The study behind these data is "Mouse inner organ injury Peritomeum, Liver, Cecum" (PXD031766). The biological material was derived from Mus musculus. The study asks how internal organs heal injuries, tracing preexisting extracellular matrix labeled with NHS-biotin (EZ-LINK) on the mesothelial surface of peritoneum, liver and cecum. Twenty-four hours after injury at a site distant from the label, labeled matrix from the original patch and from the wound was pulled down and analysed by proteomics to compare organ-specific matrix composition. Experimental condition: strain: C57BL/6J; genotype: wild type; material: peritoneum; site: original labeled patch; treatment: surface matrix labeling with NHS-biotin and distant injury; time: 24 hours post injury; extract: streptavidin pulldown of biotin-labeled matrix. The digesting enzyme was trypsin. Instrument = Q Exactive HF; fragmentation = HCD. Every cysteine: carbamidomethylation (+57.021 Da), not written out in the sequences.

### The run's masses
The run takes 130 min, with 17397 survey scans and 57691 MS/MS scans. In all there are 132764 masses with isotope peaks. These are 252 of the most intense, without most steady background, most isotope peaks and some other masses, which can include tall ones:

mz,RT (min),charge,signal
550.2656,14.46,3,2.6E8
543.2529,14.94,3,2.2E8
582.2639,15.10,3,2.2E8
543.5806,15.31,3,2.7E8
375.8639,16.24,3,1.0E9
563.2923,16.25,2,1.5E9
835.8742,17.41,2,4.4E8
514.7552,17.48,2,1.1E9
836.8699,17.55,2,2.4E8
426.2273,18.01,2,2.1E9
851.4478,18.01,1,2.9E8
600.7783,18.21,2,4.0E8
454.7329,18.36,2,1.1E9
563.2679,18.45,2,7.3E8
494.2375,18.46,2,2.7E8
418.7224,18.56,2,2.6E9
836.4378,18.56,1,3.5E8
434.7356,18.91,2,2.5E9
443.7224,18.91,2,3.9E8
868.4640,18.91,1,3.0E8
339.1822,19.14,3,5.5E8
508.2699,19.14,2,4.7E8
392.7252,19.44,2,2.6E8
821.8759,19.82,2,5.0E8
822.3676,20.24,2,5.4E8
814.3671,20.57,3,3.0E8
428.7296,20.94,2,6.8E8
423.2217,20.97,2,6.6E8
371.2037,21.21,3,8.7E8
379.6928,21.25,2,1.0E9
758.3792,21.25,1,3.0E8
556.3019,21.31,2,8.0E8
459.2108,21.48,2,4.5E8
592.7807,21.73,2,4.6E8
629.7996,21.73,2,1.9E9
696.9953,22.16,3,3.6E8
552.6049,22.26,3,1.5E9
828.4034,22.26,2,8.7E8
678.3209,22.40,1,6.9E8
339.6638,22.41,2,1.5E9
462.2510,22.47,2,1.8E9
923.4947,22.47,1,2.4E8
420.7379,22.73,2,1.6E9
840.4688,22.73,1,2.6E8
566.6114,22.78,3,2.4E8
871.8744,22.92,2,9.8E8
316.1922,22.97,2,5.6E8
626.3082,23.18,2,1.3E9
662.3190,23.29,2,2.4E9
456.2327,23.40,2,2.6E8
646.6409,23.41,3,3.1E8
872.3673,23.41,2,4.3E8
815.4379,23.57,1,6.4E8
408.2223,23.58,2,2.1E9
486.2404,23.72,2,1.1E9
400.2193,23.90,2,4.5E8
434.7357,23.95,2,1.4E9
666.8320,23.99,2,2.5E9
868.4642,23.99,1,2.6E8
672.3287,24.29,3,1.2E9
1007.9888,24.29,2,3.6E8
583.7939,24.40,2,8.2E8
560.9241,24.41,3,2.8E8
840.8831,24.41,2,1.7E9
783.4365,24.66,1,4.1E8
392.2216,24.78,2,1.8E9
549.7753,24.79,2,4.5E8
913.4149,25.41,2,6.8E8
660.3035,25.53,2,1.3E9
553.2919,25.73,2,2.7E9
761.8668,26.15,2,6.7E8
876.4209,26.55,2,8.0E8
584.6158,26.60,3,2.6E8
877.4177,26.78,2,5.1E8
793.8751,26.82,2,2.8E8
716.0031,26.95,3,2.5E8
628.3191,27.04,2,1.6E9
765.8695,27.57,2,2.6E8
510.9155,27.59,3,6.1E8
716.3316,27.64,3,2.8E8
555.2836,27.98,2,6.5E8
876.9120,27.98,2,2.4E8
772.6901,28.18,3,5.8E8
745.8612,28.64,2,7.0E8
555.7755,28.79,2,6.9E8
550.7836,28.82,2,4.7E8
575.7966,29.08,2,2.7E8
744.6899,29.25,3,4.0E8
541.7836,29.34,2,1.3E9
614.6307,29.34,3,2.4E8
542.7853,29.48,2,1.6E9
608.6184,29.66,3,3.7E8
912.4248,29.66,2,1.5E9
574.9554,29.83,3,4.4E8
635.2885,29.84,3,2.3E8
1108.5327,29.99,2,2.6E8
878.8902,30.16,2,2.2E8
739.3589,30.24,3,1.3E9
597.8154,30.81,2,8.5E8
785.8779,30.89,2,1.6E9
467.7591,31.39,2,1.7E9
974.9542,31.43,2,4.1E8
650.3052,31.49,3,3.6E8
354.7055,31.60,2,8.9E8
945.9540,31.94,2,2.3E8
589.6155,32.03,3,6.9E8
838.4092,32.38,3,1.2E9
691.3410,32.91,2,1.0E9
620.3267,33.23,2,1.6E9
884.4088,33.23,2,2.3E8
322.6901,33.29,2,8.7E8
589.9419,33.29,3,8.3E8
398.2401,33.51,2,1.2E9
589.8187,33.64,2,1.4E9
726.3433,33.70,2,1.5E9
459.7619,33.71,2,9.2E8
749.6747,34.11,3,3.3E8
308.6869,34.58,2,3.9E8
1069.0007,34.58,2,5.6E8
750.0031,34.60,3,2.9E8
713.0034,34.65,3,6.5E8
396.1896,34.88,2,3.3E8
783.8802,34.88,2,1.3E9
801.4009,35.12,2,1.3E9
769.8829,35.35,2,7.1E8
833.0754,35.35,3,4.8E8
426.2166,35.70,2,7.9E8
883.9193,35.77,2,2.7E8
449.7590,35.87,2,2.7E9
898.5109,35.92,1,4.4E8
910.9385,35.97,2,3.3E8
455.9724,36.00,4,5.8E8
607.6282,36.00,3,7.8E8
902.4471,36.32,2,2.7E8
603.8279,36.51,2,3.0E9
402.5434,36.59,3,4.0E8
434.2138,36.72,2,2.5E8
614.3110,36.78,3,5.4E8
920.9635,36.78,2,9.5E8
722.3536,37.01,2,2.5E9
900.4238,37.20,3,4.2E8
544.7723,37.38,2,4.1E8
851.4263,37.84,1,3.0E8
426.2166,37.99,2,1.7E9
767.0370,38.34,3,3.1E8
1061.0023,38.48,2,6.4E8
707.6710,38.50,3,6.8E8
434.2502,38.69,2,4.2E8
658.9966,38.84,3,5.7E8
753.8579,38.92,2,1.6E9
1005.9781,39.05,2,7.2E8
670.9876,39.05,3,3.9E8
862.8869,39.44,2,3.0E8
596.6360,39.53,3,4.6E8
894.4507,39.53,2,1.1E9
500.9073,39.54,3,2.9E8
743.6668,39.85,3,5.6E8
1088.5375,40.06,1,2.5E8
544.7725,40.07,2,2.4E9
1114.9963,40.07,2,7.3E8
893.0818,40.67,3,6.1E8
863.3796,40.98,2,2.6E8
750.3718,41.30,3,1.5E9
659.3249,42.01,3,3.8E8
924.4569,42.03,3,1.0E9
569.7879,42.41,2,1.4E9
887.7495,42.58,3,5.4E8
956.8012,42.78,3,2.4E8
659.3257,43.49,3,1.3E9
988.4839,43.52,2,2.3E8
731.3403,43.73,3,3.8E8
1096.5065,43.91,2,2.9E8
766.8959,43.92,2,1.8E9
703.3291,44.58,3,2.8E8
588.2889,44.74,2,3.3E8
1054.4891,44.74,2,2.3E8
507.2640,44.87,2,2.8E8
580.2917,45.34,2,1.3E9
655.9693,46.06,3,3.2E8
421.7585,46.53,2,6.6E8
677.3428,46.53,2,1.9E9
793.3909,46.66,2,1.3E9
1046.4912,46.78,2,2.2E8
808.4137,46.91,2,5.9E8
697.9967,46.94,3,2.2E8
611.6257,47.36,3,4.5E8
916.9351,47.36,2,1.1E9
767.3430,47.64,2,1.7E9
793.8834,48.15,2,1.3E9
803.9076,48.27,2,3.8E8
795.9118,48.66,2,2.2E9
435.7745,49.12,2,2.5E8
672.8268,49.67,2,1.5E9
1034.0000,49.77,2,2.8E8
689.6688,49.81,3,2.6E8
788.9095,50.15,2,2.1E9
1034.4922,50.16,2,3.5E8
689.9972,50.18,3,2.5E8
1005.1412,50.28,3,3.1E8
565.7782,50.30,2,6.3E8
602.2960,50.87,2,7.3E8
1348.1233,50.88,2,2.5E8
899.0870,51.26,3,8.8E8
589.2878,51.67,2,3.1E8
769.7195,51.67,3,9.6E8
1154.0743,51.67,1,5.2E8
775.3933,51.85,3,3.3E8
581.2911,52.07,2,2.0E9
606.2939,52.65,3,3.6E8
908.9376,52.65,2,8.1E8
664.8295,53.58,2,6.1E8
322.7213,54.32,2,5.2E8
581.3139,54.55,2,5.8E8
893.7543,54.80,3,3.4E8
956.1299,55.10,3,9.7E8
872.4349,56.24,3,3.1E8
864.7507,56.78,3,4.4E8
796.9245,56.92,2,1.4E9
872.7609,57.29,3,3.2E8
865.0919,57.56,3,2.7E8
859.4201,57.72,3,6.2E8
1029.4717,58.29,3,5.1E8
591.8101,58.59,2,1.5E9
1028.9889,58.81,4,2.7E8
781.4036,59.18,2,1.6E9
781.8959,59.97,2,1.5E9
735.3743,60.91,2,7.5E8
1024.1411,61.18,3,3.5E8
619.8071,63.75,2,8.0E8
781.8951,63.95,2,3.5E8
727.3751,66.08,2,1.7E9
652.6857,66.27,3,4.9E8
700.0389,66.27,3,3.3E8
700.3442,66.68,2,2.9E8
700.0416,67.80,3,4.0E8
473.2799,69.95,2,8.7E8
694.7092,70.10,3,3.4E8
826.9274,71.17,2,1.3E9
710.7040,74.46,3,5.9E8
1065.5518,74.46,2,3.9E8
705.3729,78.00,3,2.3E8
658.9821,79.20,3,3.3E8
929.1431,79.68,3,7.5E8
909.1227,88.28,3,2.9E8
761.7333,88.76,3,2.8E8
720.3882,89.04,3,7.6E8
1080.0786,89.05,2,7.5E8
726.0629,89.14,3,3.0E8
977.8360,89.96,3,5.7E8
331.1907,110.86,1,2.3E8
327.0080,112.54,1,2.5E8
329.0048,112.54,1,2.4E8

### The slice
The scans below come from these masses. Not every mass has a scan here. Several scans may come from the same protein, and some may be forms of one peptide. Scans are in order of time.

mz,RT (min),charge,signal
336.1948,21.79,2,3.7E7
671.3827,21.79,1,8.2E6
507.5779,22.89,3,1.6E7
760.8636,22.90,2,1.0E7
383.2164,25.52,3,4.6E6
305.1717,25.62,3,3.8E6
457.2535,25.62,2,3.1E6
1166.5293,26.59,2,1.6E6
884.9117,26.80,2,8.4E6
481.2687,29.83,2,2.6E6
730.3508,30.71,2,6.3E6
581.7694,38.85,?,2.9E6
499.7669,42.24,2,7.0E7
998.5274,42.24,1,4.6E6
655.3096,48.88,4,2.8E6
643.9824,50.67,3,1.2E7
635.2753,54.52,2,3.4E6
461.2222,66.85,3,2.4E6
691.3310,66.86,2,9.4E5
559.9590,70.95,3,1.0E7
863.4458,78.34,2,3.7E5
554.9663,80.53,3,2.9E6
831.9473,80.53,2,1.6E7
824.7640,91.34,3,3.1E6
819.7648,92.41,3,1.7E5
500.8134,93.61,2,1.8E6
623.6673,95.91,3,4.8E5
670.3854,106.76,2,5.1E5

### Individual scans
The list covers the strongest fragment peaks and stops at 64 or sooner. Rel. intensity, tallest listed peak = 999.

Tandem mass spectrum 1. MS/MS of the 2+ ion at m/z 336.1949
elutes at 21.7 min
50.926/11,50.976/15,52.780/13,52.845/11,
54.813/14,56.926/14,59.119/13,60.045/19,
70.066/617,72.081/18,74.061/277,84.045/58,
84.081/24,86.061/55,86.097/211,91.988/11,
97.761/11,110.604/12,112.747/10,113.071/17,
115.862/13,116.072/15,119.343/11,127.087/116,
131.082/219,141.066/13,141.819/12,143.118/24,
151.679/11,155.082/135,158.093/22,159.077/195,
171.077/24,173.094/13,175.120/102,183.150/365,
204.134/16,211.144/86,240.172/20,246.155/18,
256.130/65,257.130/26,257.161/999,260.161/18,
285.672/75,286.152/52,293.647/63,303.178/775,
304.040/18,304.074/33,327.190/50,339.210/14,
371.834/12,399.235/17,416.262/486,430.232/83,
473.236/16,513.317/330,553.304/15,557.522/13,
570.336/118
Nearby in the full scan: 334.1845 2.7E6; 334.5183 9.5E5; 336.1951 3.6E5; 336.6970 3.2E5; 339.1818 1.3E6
Rank 1: TGPIGAR, almost certain, 99%
From: Collagen type V alpha 3 chain (Col5a3, Q9JLI2)
Labelled peaks: 175.120 = y1, 246.155 = y2, 303.178 = y3, 416.262 = y4, 513.317 = y5, 257.161 = y5++, 570.336 = y6, 285.672 = y6++, 159.077 = b2, 256.130 = b3, 158.093 = y1-NH3, 286.152 = y3-NH3, 399.235 = y4-NH3, 141.066 = b2-H2O, 74.061 = a1, 131.082 = a2, 327.190 = precursor-H2O++, 127.087 = internal-GP-CO, 155.082 = internal-GP, 183.150 = internal-PI-CO, 211.144 = internal-PI, 70.066 = imm. P, 86.097 = imm. L/I

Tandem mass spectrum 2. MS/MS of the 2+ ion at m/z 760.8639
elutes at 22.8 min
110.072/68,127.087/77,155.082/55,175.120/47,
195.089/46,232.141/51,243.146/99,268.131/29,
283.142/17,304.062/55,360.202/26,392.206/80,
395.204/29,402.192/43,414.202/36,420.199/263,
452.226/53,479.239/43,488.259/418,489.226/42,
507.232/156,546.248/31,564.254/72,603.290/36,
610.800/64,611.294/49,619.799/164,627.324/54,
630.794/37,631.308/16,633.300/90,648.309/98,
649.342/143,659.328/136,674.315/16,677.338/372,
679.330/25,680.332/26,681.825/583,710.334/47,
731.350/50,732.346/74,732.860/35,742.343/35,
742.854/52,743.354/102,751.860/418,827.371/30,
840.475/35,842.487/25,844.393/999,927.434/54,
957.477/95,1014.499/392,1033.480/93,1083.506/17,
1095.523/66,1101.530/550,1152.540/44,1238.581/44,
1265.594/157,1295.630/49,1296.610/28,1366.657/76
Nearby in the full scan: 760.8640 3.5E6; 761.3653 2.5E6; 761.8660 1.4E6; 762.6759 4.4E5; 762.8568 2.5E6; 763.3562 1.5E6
Rank 1: GPAGHSGLP[Oxidation]GADGAQGR, highly likely, 90%
From: Collagen type V alpha 3 chain (Col5a3, Q9JLI2)
Labelled peaks: 175.120 = y1, 232.141 = y2, 360.202 = y3, 488.259 = y5, 603.290 = y6, 674.315 = y7, 731.350 = y8, 844.393 = y9, 957.477 = y10, 479.239 = y10++, 1014.499 = y11, 1101.530 = y12, 1238.581 = y13, 619.799 = y13++, 648.309 = y14++, 1366.657 = y15, 732.346 = y16++, 155.082 = b2, 283.142 = b4, 420.199 = b5, 507.232 = b6, 564.254 = b7, 677.338 = b8, 1033.480 = b12, 827.371 = y9-NH3, 610.800 = y13-H2O++, 402.192 = b5-H2O, 489.226 = b6-H2O, 546.248 = b7-H2O, 659.328 = b8-H2O, 127.087 = a2, 392.206 = a5, 649.342 = a8, 751.860 = precursor-H2O++, 195.089 = internal-GH, 395.204 = internal-HSGL, 110.072 = imm. H

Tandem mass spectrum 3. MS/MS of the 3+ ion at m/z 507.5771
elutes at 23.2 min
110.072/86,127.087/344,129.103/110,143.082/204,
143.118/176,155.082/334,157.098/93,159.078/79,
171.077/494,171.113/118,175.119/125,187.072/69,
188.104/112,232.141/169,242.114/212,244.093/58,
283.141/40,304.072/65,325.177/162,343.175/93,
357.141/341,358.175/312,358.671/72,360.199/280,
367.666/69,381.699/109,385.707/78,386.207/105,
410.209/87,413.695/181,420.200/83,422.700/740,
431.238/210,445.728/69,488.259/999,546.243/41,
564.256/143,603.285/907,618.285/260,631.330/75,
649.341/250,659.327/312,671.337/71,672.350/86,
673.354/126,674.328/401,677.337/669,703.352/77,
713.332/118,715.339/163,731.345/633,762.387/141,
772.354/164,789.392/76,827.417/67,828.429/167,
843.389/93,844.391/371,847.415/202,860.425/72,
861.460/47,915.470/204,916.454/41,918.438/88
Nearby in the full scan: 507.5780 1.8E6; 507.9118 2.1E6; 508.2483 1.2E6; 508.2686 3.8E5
The same neutral mass as scan 2, at another charge and at about the same time. The peaks in common include scan 2's y1, y2, y3, y5, y6, y7, y8 and y9.
Rank 1: GPAGHSGLP[Oxidation]GADGAQGR, highly likely, 90%
From: Collagen type V alpha 3 chain (Col5a3, Q9JLI2)
Labelled peaks: 175.119 = y1, 232.141 = y2, 360.199 = y3, 431.238 = y4, 488.259 = y5, 603.285 = y6, 674.328 = y7, 731.345 = y8, 844.391 = y9, 422.700 = y9++, 155.082 = b2, 283.141 = b4, 420.200 = b5, 564.256 = b7, 677.337 = b8, 847.415 = b10, 918.438 = b11, 343.175 = y3-NH3, 713.332 = y8-H2O, 413.695 = y9-H2O++, 546.243 = b7-H2O, 659.327 = b8-H2O, 127.087 = a2, 649.341 = a8, 143.082 = internal-P[Oxidation]G-CO, 143.118 = internal-GL-CO, 159.078 = internal-AD-CO, 171.077 = internal-P[Oxidation]G, 171.113 = internal-GL, 187.072 = internal-AD, 242.114 = internal-P[Oxidation]GA, 244.093 = internal-GAD, 357.141 = internal-P[Oxidation]GAD, 110.072 = imm. H

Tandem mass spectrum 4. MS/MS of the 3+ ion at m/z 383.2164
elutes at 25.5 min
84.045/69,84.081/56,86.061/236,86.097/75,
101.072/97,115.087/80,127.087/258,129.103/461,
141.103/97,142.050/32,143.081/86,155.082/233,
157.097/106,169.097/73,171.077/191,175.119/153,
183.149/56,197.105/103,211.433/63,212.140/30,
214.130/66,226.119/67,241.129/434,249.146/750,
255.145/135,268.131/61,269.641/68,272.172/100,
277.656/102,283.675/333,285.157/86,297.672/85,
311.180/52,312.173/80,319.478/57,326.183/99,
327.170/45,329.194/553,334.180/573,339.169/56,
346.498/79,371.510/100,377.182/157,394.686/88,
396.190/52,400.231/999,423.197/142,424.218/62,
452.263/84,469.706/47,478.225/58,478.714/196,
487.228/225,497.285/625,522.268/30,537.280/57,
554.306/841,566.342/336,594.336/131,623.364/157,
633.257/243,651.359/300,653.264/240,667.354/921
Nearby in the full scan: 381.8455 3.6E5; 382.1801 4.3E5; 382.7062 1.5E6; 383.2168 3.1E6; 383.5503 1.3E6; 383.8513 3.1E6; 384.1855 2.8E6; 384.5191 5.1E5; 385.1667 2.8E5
Rank 1: GPRSRPAPGPR, highly likely, 90%
From: Na+/K+ transporting ATPase interacting 2 (Nkain2, F7C7C4)
Labelled peaks: 175.119 = y1, 272.172 = y2, 329.194 = y3, 497.285 = y5, 249.146 = y5++, 594.336 = y6, 297.672 = y6++, 155.082 = b2, 311.180 = b3, 255.145 = y2-NH3, 127.087 = a2, 226.119 = internal-APG

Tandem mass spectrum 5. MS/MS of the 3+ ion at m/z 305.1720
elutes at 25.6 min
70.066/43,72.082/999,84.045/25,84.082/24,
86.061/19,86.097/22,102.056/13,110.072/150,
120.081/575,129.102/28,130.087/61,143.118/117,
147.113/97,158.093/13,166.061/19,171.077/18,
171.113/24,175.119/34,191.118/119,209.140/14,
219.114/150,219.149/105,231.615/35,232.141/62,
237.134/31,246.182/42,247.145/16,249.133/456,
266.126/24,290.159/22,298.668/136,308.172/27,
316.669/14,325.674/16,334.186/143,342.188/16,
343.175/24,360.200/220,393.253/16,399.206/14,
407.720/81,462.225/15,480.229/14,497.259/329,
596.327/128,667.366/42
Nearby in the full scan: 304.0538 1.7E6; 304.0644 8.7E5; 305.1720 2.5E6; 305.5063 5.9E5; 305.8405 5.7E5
Rank 1: VFAVHQGR, almost certain, 99%
From: Fibronectin (Fn1, P11276)
Labelled peaks: 175.119 = y1, 232.141 = y2, 360.200 = y3, 497.259 = y4, 249.133 = y4++, 596.327 = y5, 298.668 = y5++, 667.366 = y6, 334.186 = y6++, 407.720 = y7++, 247.145 = b2, 158.093 = y1-NH3, 342.188 = y3-H2O, 343.175 = y3-NH3, 480.229 = y4-NH3, 325.674 = y6-NH3++, 399.206 = y7-NH3++, 219.149 = a2, 143.118 = internal-AV-CO, 171.113 = internal-AV, 191.118 = internal-FA-CO, 209.140 = internal-VH-CO, 219.114 = internal-FA, 237.134 = internal-VH, 266.126 = internal-HQ, 308.172 = internal-AVH, 72.082 = imm. V, 84.045 = imm. Q-NH3, 110.072 = imm. H, 120.081 = imm. F

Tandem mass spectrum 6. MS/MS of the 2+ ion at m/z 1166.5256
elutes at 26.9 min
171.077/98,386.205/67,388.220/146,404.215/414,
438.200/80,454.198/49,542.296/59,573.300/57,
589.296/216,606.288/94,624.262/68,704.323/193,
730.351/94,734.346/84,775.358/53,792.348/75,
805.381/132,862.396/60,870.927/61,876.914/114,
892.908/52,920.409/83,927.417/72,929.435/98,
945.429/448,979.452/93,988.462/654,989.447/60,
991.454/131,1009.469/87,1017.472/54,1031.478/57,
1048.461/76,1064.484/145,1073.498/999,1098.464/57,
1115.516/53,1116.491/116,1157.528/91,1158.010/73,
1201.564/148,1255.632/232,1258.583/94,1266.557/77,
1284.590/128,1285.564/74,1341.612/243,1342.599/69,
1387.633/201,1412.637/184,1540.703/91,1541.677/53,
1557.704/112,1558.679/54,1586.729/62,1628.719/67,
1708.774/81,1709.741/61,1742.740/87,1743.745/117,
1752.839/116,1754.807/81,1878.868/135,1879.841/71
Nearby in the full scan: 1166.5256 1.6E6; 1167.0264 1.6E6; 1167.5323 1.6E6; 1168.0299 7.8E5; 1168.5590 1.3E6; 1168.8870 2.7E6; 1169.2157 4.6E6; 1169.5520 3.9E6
Rank 1: none found

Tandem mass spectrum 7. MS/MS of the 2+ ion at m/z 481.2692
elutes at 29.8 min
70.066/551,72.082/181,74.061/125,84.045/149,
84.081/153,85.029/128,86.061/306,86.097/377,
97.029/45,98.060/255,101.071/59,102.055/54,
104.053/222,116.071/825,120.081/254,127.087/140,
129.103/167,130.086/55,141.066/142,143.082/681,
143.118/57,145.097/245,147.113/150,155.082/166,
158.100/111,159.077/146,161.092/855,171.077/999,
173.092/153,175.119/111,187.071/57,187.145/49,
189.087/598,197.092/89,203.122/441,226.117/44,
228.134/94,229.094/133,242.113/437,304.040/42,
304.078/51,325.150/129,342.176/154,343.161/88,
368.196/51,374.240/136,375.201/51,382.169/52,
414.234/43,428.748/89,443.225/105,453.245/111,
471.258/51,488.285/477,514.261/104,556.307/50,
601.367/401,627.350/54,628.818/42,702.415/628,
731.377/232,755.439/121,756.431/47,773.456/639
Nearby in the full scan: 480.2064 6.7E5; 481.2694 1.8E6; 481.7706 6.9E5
Rank 1: STATINNIK, almost certain, 99%
From: Fibronectin (Fn1, P11276)
Labelled peaks: 147.113 = y1, 374.240 = y3, 488.285 = y4, 601.367 = y5, 702.415 = y6, 773.456 = y7, 189.087 = b2, 129.103 = y1-H2O, 130.086 = y1-NH3, 471.258 = y4-NH3, 755.439 = y7-H2O, 756.431 = y7-NH3, 428.748 = y8-H2O++, 171.077 = b2-H2O, 242.113 = b3-H2O, 343.161 = b4-H2O, 161.092 = a2, 145.097 = internal-TA-CO, 155.082 = internal-TA-H2O, 173.092 = internal-TA, 228.134 = internal-IN, 229.094 = internal-NN, 342.176 = internal-INN, 443.225 = internal-TINN, 74.061 = imm. T, 84.081 = imm. K-NH3, 86.097 = imm. L/I

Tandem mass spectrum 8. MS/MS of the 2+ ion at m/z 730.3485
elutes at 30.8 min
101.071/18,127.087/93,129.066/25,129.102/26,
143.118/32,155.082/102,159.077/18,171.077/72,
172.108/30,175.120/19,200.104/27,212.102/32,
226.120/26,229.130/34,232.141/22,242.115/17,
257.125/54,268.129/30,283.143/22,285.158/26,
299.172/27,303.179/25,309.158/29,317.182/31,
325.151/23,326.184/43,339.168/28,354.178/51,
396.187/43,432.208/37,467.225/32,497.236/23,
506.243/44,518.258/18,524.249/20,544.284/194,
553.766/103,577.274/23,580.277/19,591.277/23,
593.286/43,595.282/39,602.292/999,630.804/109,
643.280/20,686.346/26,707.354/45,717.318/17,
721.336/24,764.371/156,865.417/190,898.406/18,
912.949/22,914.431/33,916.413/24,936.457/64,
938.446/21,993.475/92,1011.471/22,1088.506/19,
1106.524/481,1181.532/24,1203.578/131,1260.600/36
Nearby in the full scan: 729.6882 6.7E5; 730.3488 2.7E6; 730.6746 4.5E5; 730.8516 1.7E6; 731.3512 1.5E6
Rank 1: unassigned

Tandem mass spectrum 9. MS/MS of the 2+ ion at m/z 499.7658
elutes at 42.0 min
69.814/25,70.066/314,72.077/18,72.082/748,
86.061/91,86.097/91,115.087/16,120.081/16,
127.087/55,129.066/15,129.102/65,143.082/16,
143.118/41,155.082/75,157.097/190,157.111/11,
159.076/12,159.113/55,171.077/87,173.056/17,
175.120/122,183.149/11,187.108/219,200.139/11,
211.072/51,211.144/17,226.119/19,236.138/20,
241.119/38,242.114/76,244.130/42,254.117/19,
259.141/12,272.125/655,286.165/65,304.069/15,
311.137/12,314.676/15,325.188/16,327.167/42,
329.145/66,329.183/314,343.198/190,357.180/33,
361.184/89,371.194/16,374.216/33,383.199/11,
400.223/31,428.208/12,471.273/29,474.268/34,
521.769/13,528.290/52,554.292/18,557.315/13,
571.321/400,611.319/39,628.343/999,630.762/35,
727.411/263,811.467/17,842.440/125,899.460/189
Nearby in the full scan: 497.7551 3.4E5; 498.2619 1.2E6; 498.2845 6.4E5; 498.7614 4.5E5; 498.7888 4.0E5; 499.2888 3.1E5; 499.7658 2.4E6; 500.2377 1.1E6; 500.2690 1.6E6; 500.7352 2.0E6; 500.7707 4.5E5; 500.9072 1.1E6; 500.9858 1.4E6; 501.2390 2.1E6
Rank 1: VGDVGPLGER, almost certain, 99%
From: Collagen type V alpha 3 chain (Col5a3, Q9JLI2)
Labelled peaks: 175.120 = y1, 361.184 = y3, 474.268 = y4, 571.321 = y5, 286.165 = y5++, 628.343 = y6, 314.676 = y6++, 727.411 = y7, 842.440 = y8, 899.460 = y9, 157.097 = b2, 272.125 = b3, 371.194 = b4, 554.292 = y5-NH3, 611.319 = y6-NH3, 254.117 = b3-H2O, 129.102 = a2, 244.130 = a3, 343.198 = a4, 127.087 = internal-GP-CO, 155.082 = internal-GP, 173.056 = internal-GD, 183.149 = internal-PL-CO, 211.144 = internal-PL, 325.188 = internal-GPLG, 329.145 = internal-GDVG, 70.066 = imm. P, 72.082 = imm. V, 86.097 = imm. L/I

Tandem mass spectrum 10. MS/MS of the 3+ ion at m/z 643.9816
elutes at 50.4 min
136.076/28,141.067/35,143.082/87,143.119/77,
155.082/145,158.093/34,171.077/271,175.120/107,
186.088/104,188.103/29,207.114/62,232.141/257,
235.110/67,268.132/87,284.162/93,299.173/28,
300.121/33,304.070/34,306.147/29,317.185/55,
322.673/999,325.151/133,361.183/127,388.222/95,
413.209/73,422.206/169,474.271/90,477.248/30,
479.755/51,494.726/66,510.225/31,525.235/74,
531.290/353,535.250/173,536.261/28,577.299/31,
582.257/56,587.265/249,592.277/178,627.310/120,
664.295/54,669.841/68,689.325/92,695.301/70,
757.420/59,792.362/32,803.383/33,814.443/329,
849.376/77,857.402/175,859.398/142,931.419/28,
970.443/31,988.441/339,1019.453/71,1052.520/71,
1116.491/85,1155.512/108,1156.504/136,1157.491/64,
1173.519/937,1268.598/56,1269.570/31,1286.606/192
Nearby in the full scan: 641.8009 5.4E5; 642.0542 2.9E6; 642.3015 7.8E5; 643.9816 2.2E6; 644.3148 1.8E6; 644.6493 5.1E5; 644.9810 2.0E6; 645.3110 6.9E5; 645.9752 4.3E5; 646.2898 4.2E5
Rank 1: GPP[Oxidation]GPP[Oxidation]GPP[Oxidation]GEQGLP[Oxidation]GIEGR, more likely than not, 65%
From: Collagen type V alpha 3 chain (Col5a3, Q9JLI2), if the peptide is right
Labelled peaks: 175.120 = y1, 232.141 = y2, 361.183 = y3, 474.271 = y4, 531.290 = y5, 322.673 = y6++, 757.420 = y7, 814.443 = y8, 669.841 = y13++, 155.082 = b2, 268.132 = b3, 325.151 = b4, 422.206 = b5, 535.250 = b6, 592.277 = b7, 689.325 = b8, 859.398 = b10, 988.441 = b11, 1116.491 = b12, 1173.519 = b13, 1286.606 = b14, 158.093 = y1-NH3, 627.310 = y6-NH3, 1155.512 = b13-H2O, 1156.504 = b13-NH3, 1268.598 = b14-H2O, 1269.570 = b14-NH3, 143.082 = internal-P[Oxidation]G-CO, 171.077 = internal-P[Oxidation]G, 186.088 = internal-QG, 284.162 = internal-GLP[Oxidation], 299.173 = internal-QGL, 300.121 = internal-P[Oxidation]GE, 525.235 = internal-PP[Oxidation]GEQ, 582.257 = internal-PP[Oxidation]GEQG

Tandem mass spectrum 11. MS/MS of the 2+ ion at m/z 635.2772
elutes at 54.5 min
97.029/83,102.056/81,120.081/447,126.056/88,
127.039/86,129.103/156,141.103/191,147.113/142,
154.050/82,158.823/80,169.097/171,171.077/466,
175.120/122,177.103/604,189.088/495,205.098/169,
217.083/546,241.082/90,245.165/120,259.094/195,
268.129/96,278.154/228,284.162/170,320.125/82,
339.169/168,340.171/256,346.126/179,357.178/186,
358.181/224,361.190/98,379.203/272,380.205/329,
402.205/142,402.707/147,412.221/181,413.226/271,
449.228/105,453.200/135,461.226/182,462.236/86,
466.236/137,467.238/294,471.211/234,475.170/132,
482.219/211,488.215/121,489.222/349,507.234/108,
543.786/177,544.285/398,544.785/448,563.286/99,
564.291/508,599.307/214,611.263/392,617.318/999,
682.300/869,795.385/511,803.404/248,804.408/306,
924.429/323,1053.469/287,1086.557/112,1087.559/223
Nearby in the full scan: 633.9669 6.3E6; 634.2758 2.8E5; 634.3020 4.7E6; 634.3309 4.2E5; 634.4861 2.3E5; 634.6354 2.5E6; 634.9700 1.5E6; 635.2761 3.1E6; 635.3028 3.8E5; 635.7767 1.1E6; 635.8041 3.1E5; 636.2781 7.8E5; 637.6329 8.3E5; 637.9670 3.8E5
Rank 1: SEEELAECFR, almost certain, 99%
From: Troponin C, skeletal muscle (Tnnc2, P20801)
Labelled peaks: 175.120 = y1, 482.219 = y3, 611.263 = y4, 682.300 = y5, 795.385 = y6, 924.429 = y7, 1053.469 = y8, 217.083 = b2, 346.126 = b3, 475.170 = b4, 189.088 = a2, 102.056 = imm. E, 120.081 = imm. F

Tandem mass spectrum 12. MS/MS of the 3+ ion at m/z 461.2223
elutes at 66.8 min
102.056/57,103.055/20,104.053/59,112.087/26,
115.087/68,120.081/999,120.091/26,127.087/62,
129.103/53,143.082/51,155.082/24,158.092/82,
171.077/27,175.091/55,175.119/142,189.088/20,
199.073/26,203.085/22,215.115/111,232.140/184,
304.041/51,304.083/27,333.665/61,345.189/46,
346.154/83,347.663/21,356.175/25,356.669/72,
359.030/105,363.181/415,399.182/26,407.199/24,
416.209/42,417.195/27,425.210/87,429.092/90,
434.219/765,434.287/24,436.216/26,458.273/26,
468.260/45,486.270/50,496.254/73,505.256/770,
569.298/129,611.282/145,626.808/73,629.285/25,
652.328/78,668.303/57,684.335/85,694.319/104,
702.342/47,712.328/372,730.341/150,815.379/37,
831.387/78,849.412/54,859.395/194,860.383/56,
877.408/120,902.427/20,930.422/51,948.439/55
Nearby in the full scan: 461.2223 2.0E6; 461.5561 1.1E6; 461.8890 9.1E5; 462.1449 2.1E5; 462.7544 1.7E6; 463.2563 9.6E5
Rank 1: EDLRDTFAAMGR, almost certain, 99%
From: Myosin regulatory light chain 11 (Myl11, P97457)
Labelled peaks: 175.119 = y1, 232.140 = y2, 363.181 = y3, 434.219 = y4, 505.256 = y5, 652.328 = y6, 569.298 = y10++, 626.808 = y11++, 629.285 = b5, 730.341 = b6, 877.408 = b7, 948.439 = b8, 158.092 = y1-NH3, 215.115 = y2-NH3, 346.154 = y3-NH3, 416.209 = y4-H2O, 417.195 = y4-NH3, 496.254 = b4-H2O, 611.282 = b5-H2O, 712.328 = b6-H2O, 356.669 = b6-H2O++, 859.395 = b7-H2O, 860.383 = b7-NH3, 930.422 = b8-H2O, 102.056 = a1, 702.342 = a6, 849.412 = a7, 115.087 = internal-AA-CO, 143.082 = internal-AA, 175.091 = internal-AM-CO, 203.085 = internal-AM, 486.270 = internal-LRDT, 104.053 = imm. M, 112.087 = imm. R-NH3, 120.081 = imm. F

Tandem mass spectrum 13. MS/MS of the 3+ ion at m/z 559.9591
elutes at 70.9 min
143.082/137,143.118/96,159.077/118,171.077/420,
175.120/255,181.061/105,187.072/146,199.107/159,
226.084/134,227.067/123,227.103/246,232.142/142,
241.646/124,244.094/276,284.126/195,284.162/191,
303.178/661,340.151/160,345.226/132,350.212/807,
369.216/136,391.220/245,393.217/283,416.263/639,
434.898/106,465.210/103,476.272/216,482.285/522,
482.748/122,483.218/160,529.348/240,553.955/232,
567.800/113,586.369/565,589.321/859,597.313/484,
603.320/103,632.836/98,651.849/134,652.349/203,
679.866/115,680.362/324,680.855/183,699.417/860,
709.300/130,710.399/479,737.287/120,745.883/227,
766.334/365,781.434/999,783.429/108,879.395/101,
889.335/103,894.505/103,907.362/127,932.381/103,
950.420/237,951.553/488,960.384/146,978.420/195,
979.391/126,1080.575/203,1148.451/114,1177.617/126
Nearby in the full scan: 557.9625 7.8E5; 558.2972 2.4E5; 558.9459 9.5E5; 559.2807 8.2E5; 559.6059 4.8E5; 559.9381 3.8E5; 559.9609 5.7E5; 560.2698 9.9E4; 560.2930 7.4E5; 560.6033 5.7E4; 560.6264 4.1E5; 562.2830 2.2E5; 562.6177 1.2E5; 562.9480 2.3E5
Rank 1: QDLGSPEGIALDHLGR, almost certain, 99%
From: Nidogen-1 (Nid1, P10493)
Labelled peaks: 175.120 = y1, 232.142 = y2, 345.226 = y3, 482.285 = y4, 241.646 = y4++, 597.313 = y5, 710.399 = y6, 781.434 = y7, 391.220 = y7++, 894.505 = y8, 951.553 = y9, 476.272 = y9++, 1080.575 = y10, 1177.617 = y11, 589.321 = y11++, 632.836 = y12++, 244.094 = b2, 652.349 = y13-H2O++, 226.084 = b2-H2O, 227.067 = b2-NH3, 340.151 = b3-NH3, 483.218 = b5-H2O, 766.334 = b8-H2O, 553.955 = precursor-H2O+++, 159.077 = internal-EG-CO, 187.072 = internal-EG, 199.107 = internal-PE-CO, 227.103 = internal-PE, 284.126 = internal-PEG

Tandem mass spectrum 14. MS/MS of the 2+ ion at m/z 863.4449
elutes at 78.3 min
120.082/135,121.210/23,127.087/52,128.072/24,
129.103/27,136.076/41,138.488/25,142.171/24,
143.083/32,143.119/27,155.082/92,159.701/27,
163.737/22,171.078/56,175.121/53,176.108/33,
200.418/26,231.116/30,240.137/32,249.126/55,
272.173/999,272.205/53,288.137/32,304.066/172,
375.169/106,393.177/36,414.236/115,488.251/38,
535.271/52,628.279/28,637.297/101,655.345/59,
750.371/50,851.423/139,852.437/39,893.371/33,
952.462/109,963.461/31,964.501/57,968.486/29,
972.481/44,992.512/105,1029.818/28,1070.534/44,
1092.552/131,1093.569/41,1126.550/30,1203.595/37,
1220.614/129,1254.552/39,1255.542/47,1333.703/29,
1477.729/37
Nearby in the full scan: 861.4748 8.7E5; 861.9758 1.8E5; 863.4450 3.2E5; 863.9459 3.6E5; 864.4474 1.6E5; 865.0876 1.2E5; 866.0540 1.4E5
Rank 1: FTGSIQQLTIYSDPR, almost certain, 99%
From: Collagen alpha-1(XV) chain (Col15a1, O35206)
Labelled peaks: 175.121 = y1, 272.173 = y2, 637.297 = y5, 750.371 = y6, 851.423 = y7, 964.501 = y8, 1092.552 = y9, 1220.614 = y10, 1333.703 = y11, 249.126 = b2, 393.177 = b4, 1203.595 = y10-NH3, 231.116 = b2-H2O, 288.137 = b3-H2O, 375.169 = b4-H2O, 488.251 = b5-H2O, 120.082 = imm. F, 136.076 = imm. Y

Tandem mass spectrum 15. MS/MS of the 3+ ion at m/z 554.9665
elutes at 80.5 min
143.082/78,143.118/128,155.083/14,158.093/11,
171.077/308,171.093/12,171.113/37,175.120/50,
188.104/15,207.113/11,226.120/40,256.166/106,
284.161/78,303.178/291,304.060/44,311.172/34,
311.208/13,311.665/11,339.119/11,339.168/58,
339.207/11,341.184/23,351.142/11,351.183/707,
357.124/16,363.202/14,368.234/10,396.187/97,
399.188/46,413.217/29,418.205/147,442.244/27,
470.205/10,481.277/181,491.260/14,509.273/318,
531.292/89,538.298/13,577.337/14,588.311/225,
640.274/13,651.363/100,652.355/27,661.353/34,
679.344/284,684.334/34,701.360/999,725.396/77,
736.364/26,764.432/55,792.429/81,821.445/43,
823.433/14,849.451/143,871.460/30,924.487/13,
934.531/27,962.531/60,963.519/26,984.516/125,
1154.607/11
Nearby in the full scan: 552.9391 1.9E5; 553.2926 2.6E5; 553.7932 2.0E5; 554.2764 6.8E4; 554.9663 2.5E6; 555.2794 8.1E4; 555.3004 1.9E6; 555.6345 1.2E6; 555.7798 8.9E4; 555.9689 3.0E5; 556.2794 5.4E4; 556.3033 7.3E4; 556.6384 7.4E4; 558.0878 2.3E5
Rank 1: GLP[Oxidation]GPAGLP[Oxidation]GIP[Oxidation]GIDGAR, highly likely, 90%
From: Collagen type V alpha 3 chain (Col5a3, Q9JLI2)
Labelled peaks: 175.120 = y1, 303.178 = y3, 418.205 = y4, 531.292 = y5, 588.311 = y6, 701.360 = y7, 351.183 = y7++, 871.460 = y9, 984.516 = y10, 1154.607 = y12, 171.113 = b2, 284.161 = b3, 341.184 = b4, 509.273 = b6, 792.429 = b9, 849.451 = b10, 962.531 = b11, 158.093 = y1-NH3, 684.334 = y7-NH3, 491.260 = b6-H2O, 143.118 = a2, 256.166 = a3, 481.277 = a6, 764.432 = a9, 143.082 = internal-P[Oxidation]G-CO, 155.083 = internal-GP, 171.077 = internal-P[Oxidation]G, 226.120 = internal-GPA, 339.168 = internal-P[Oxidation]GPA, 396.187 = internal-P[Oxidation]GPAG, 399.188 = internal-P[Oxidation]GID

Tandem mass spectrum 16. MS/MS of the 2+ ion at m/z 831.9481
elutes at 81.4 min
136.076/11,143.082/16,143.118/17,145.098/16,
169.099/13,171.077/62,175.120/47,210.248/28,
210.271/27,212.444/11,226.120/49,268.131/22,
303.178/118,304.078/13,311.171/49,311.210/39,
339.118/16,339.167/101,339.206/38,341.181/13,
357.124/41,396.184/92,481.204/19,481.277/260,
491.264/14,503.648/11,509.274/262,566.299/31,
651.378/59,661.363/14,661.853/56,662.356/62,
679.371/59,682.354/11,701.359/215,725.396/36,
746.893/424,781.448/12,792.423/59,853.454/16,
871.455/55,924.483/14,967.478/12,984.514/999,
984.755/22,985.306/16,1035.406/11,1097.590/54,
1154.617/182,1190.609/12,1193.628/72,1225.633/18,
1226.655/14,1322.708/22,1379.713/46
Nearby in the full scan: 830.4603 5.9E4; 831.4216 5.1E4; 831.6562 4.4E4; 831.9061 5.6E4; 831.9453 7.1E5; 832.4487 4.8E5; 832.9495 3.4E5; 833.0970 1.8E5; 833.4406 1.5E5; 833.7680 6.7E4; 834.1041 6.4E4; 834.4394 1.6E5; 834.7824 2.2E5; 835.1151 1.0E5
The same neutral mass as scan 15, at another charge. Shared peaks include that scan's b6, b9, y1, y3, y7, y9, y10 and y12.
Rank 1: GLP[Oxidation]GPAGLP[Oxidation]GIP[Oxidation]GIDGAR, more likely than not, 75%
From: Collagen type V alpha 3 chain (Col5a3, Q9JLI2), if the peptide is right
Labelled peaks: 175.120 = y1, 303.178 = y3, 701.359 = y7, 871.455 = y9, 984.514 = y10, 1097.590 = y11, 1154.617 = y12, 1225.633 = y13, 1322.708 = y14, 661.853 = y14++, 1379.713 = y15, 746.893 = y16++, 341.181 = b4, 509.274 = b6, 566.299 = b7, 679.371 = b8, 792.423 = b9, 853.454 = y9-H2O, 967.478 = y10-NH3, 491.264 = b6-H2O, 661.363 = b8-H2O, 143.118 = a2, 481.277 = a6, 651.378 = a8, 143.082 = internal-P[Oxidation]G-CO, 169.099 = internal-PA, 171.077 = internal-P[Oxidation]G, 226.120 = internal-GPA, 268.131 = internal-P[Oxidation]GP, 339.167 = internal-P[Oxidation]GPA, 662.356 = y14++ isotope

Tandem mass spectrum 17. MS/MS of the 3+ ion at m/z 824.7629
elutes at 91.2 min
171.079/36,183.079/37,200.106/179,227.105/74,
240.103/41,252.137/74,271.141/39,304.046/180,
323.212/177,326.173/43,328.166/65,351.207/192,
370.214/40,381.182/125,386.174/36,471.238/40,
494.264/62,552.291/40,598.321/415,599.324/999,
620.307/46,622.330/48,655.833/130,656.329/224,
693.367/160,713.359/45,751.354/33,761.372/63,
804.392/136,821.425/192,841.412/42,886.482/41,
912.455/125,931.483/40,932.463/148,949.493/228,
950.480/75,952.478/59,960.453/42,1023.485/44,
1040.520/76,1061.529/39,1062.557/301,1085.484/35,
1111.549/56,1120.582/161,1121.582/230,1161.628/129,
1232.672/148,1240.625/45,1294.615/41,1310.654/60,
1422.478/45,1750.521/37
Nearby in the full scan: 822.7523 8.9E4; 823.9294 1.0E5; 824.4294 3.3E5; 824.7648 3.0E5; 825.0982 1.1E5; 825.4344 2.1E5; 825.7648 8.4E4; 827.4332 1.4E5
Rank 1: GPPVSFQQAQAQAVLQQAQLSM[Oxidation]K selected as M+1, almost certain, 99%
From: Collagen type V alpha 3 chain (Col5a3, Q9JLI2)
Labelled peaks: 381.182 = y3, 494.264 = y4, 622.330 = y5, 693.367 = y6, 821.425 = y7, 949.493 = y8, 1062.557 = y9, 1161.628 = y10, 1232.672 = y11, 252.137 = b3, 351.207 = b4, 713.359 = b7, 841.412 = b8, 912.455 = b9, 1040.520 = b10, 1111.549 = b11, 1310.654 = b13, 804.392 = y7-NH3, 931.483 = y8-H2O, 932.463 = y8-NH3, 1023.485 = b10-NH3, 271.141 = internal-AQA, 328.166 = internal-QQA

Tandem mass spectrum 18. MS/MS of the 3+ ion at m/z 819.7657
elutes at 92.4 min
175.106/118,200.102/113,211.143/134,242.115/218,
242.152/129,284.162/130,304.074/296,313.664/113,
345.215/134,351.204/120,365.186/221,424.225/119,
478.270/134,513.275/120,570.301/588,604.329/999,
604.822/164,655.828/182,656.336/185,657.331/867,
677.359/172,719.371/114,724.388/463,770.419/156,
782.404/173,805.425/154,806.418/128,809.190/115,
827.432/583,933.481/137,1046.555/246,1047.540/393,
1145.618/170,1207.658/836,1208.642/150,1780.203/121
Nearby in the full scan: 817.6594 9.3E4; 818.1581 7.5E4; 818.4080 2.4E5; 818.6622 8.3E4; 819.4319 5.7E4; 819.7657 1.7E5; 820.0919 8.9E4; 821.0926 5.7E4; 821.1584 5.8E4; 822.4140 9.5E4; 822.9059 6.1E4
Rank 1: GPPVSFQQAQAQAVLQQAQLSMK selected as M+2, highly likely, 90%
From: Collagen type V alpha 3 chain (Col5a3, Q9JLI2)
Labelled peaks: 365.186 = y3, 478.270 = y4, 677.359 = y6, 805.425 = y7, 933.481 = y8, 1046.555 = y9, 1145.618 = y10, 351.204 = b4

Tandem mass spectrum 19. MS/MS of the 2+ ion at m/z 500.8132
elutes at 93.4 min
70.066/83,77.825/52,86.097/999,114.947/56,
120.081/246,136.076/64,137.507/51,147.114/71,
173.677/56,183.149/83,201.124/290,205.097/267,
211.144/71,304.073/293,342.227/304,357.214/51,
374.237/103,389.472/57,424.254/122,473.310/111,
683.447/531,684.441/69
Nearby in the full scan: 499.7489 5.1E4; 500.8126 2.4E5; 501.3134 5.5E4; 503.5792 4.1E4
Rank 1: FGLPIVNLK, highly likely, 85%
From: Collagen alpha-1(XV) chain (Col15a1, O35206)
Labelled peaks: 147.114 = y1, 374.237 = y3, 473.310 = y4, 683.447 = y6, 342.227 = y6++, 205.097 = b2, 357.214 = y3-NH3, 183.149 = internal-LP-CO, 211.144 = internal-LP, 424.254 = internal-PIVN, 70.066 = imm. P, 86.097 = imm. L/I, 120.081 = imm. F

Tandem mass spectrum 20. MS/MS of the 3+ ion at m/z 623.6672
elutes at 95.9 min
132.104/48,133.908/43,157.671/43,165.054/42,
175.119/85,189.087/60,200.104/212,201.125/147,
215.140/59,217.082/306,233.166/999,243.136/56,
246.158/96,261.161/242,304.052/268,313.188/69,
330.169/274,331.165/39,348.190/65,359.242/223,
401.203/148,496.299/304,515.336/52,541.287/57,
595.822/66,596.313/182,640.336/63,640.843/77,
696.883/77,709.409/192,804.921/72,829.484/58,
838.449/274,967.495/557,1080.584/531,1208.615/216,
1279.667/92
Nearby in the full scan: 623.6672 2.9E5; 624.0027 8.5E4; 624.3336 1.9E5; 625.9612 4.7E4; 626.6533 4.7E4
Rank 1: FLSELAQLEENVHLAR, almost certain, 99%
From: Myomesin 2 (Myom2, Q14BI5)
Labelled peaks: 175.119 = y1, 246.158 = y2, 359.242 = y3, 496.299 = y4, 709.409 = y6, 838.449 = y7, 967.495 = y8, 1080.584 = y9, 1208.615 = y10, 1279.667 = y11, 640.336 = y11++, 696.883 = y12++, 804.921 = y14++, 261.161 = b2, 348.190 = b3, 595.822 = y10-H2O++, 596.313 = y10-NH3++, 233.166 = a2, 189.087 = internal-SE-CO, 200.104 = internal-AQ, 201.125 = internal-LS, 215.140 = internal-EL-CO, 217.082 = internal-SE, 243.136 = internal-EL, 313.188 = internal-LAQ, 330.169 = internal-LSE, 401.203 = internal-SELA, 640.843 = y11++ isotope

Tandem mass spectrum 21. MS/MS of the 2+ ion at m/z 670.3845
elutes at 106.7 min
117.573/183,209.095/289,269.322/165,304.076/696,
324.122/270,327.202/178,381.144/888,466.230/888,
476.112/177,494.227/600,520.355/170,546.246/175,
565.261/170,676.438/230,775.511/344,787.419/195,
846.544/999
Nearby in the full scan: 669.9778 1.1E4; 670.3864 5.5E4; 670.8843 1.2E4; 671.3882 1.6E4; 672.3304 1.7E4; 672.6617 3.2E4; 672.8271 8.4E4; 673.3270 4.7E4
Rank 1: [Gln->pyro-Glu]-QPDGIAVVGIFLK, almost certain, 99%
From: Carbonic anhydrase 3 (Ca3, P16015)
Labelled peaks: 520.355 = y4, 676.438 = y6, 775.511 = y7, 846.544 = y8, 209.095 = b2, 324.122 = b3, 381.144 = b4, 494.227 = b5, 565.261 = b6, 466.230 = a5, 327.202 = internal-AVVG

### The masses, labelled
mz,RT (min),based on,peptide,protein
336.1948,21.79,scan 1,TGPIGAR,Col5a3
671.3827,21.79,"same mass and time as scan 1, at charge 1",TGPIGAR,Col5a3
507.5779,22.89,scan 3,GPAGHSGLP[Oxidation]GADGAQGR,Col5a3
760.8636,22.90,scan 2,GPAGHSGLP[Oxidation]GADGAQGR,Col5a3
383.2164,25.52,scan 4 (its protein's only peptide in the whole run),GPRSRPAPGPR,Nkain2 (rests on one peptide)
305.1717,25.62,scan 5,VFAVHQGR,Fn1
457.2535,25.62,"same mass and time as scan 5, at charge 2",VFAVHQGR,Fn1
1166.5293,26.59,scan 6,unknown,-
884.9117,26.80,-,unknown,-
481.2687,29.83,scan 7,STATINNIK,Fn1
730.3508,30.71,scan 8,unknown,-
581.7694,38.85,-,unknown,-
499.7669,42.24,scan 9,VGDVGPLGER,Col5a3
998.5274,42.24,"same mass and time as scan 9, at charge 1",VGDVGPLGER,Col5a3
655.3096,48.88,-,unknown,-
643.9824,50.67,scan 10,GPP[Oxidation]GPP[Oxidation]GPP[Oxidation]GEQGLP[Oxidation]GIEGR (uncertain),"Col5a3, if the peptide is right"
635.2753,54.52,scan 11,SEEELAECFR,Tnnc2
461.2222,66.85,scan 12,EDLRDTFAAMGR,Myl11
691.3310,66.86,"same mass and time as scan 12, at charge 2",EDLRDTFAAMGR,Myl11
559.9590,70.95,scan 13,QDLGSPEGIALDHLGR,Nid1
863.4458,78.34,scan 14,FTGSIQQLTIYSDPR,Col15a1
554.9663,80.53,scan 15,GLP[Oxidation]GPAGLP[Oxidation]GIP[Oxidation]GIDGAR,Col5a3
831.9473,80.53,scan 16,GLP[Oxidation]GPAGLP[Oxidation]GIP[Oxidation]GIDGAR (uncertain),"Col5a3, if the peptide is right"
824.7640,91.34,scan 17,GPPVSFQQAQAQAVLQQAQLSM[Oxidation]K selected as M+1,Col5a3
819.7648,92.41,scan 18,GPPVSFQQAQAQAVLQQAQLSMK selected as M+2,Col5a3
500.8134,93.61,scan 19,FGLPIVNLK,Col15a1
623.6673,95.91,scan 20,FLSELAQLEENVHLAR,Myom2
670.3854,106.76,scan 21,[Gln->pyro-Glu]-QPDGIAVVGIFLK,Ca3

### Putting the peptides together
- Scans 1, 2, 3, 9, 15, 17 and 18: 5 peptides of Collagen type V alpha 3 chain (Col5a3, Q9JLI2). These scans cover residues 418-435, 455-477, 924-933, 1105-1121 and 1341-1347 of its 1739 residues. Scans 10 and 16 may belong here too.
- Scans 5 and 7: 2 peptides of Fibronectin (Fn1, P11276). These scans cover residues 976-983 and 1591-1599 of its 2477 residues.
- Scans 14 and 19: 2 peptides of Collagen alpha-1(XV) chain (Col15a1, O35206). These scans cover residues 215-229 and 1250-1258 of its 1367 residues.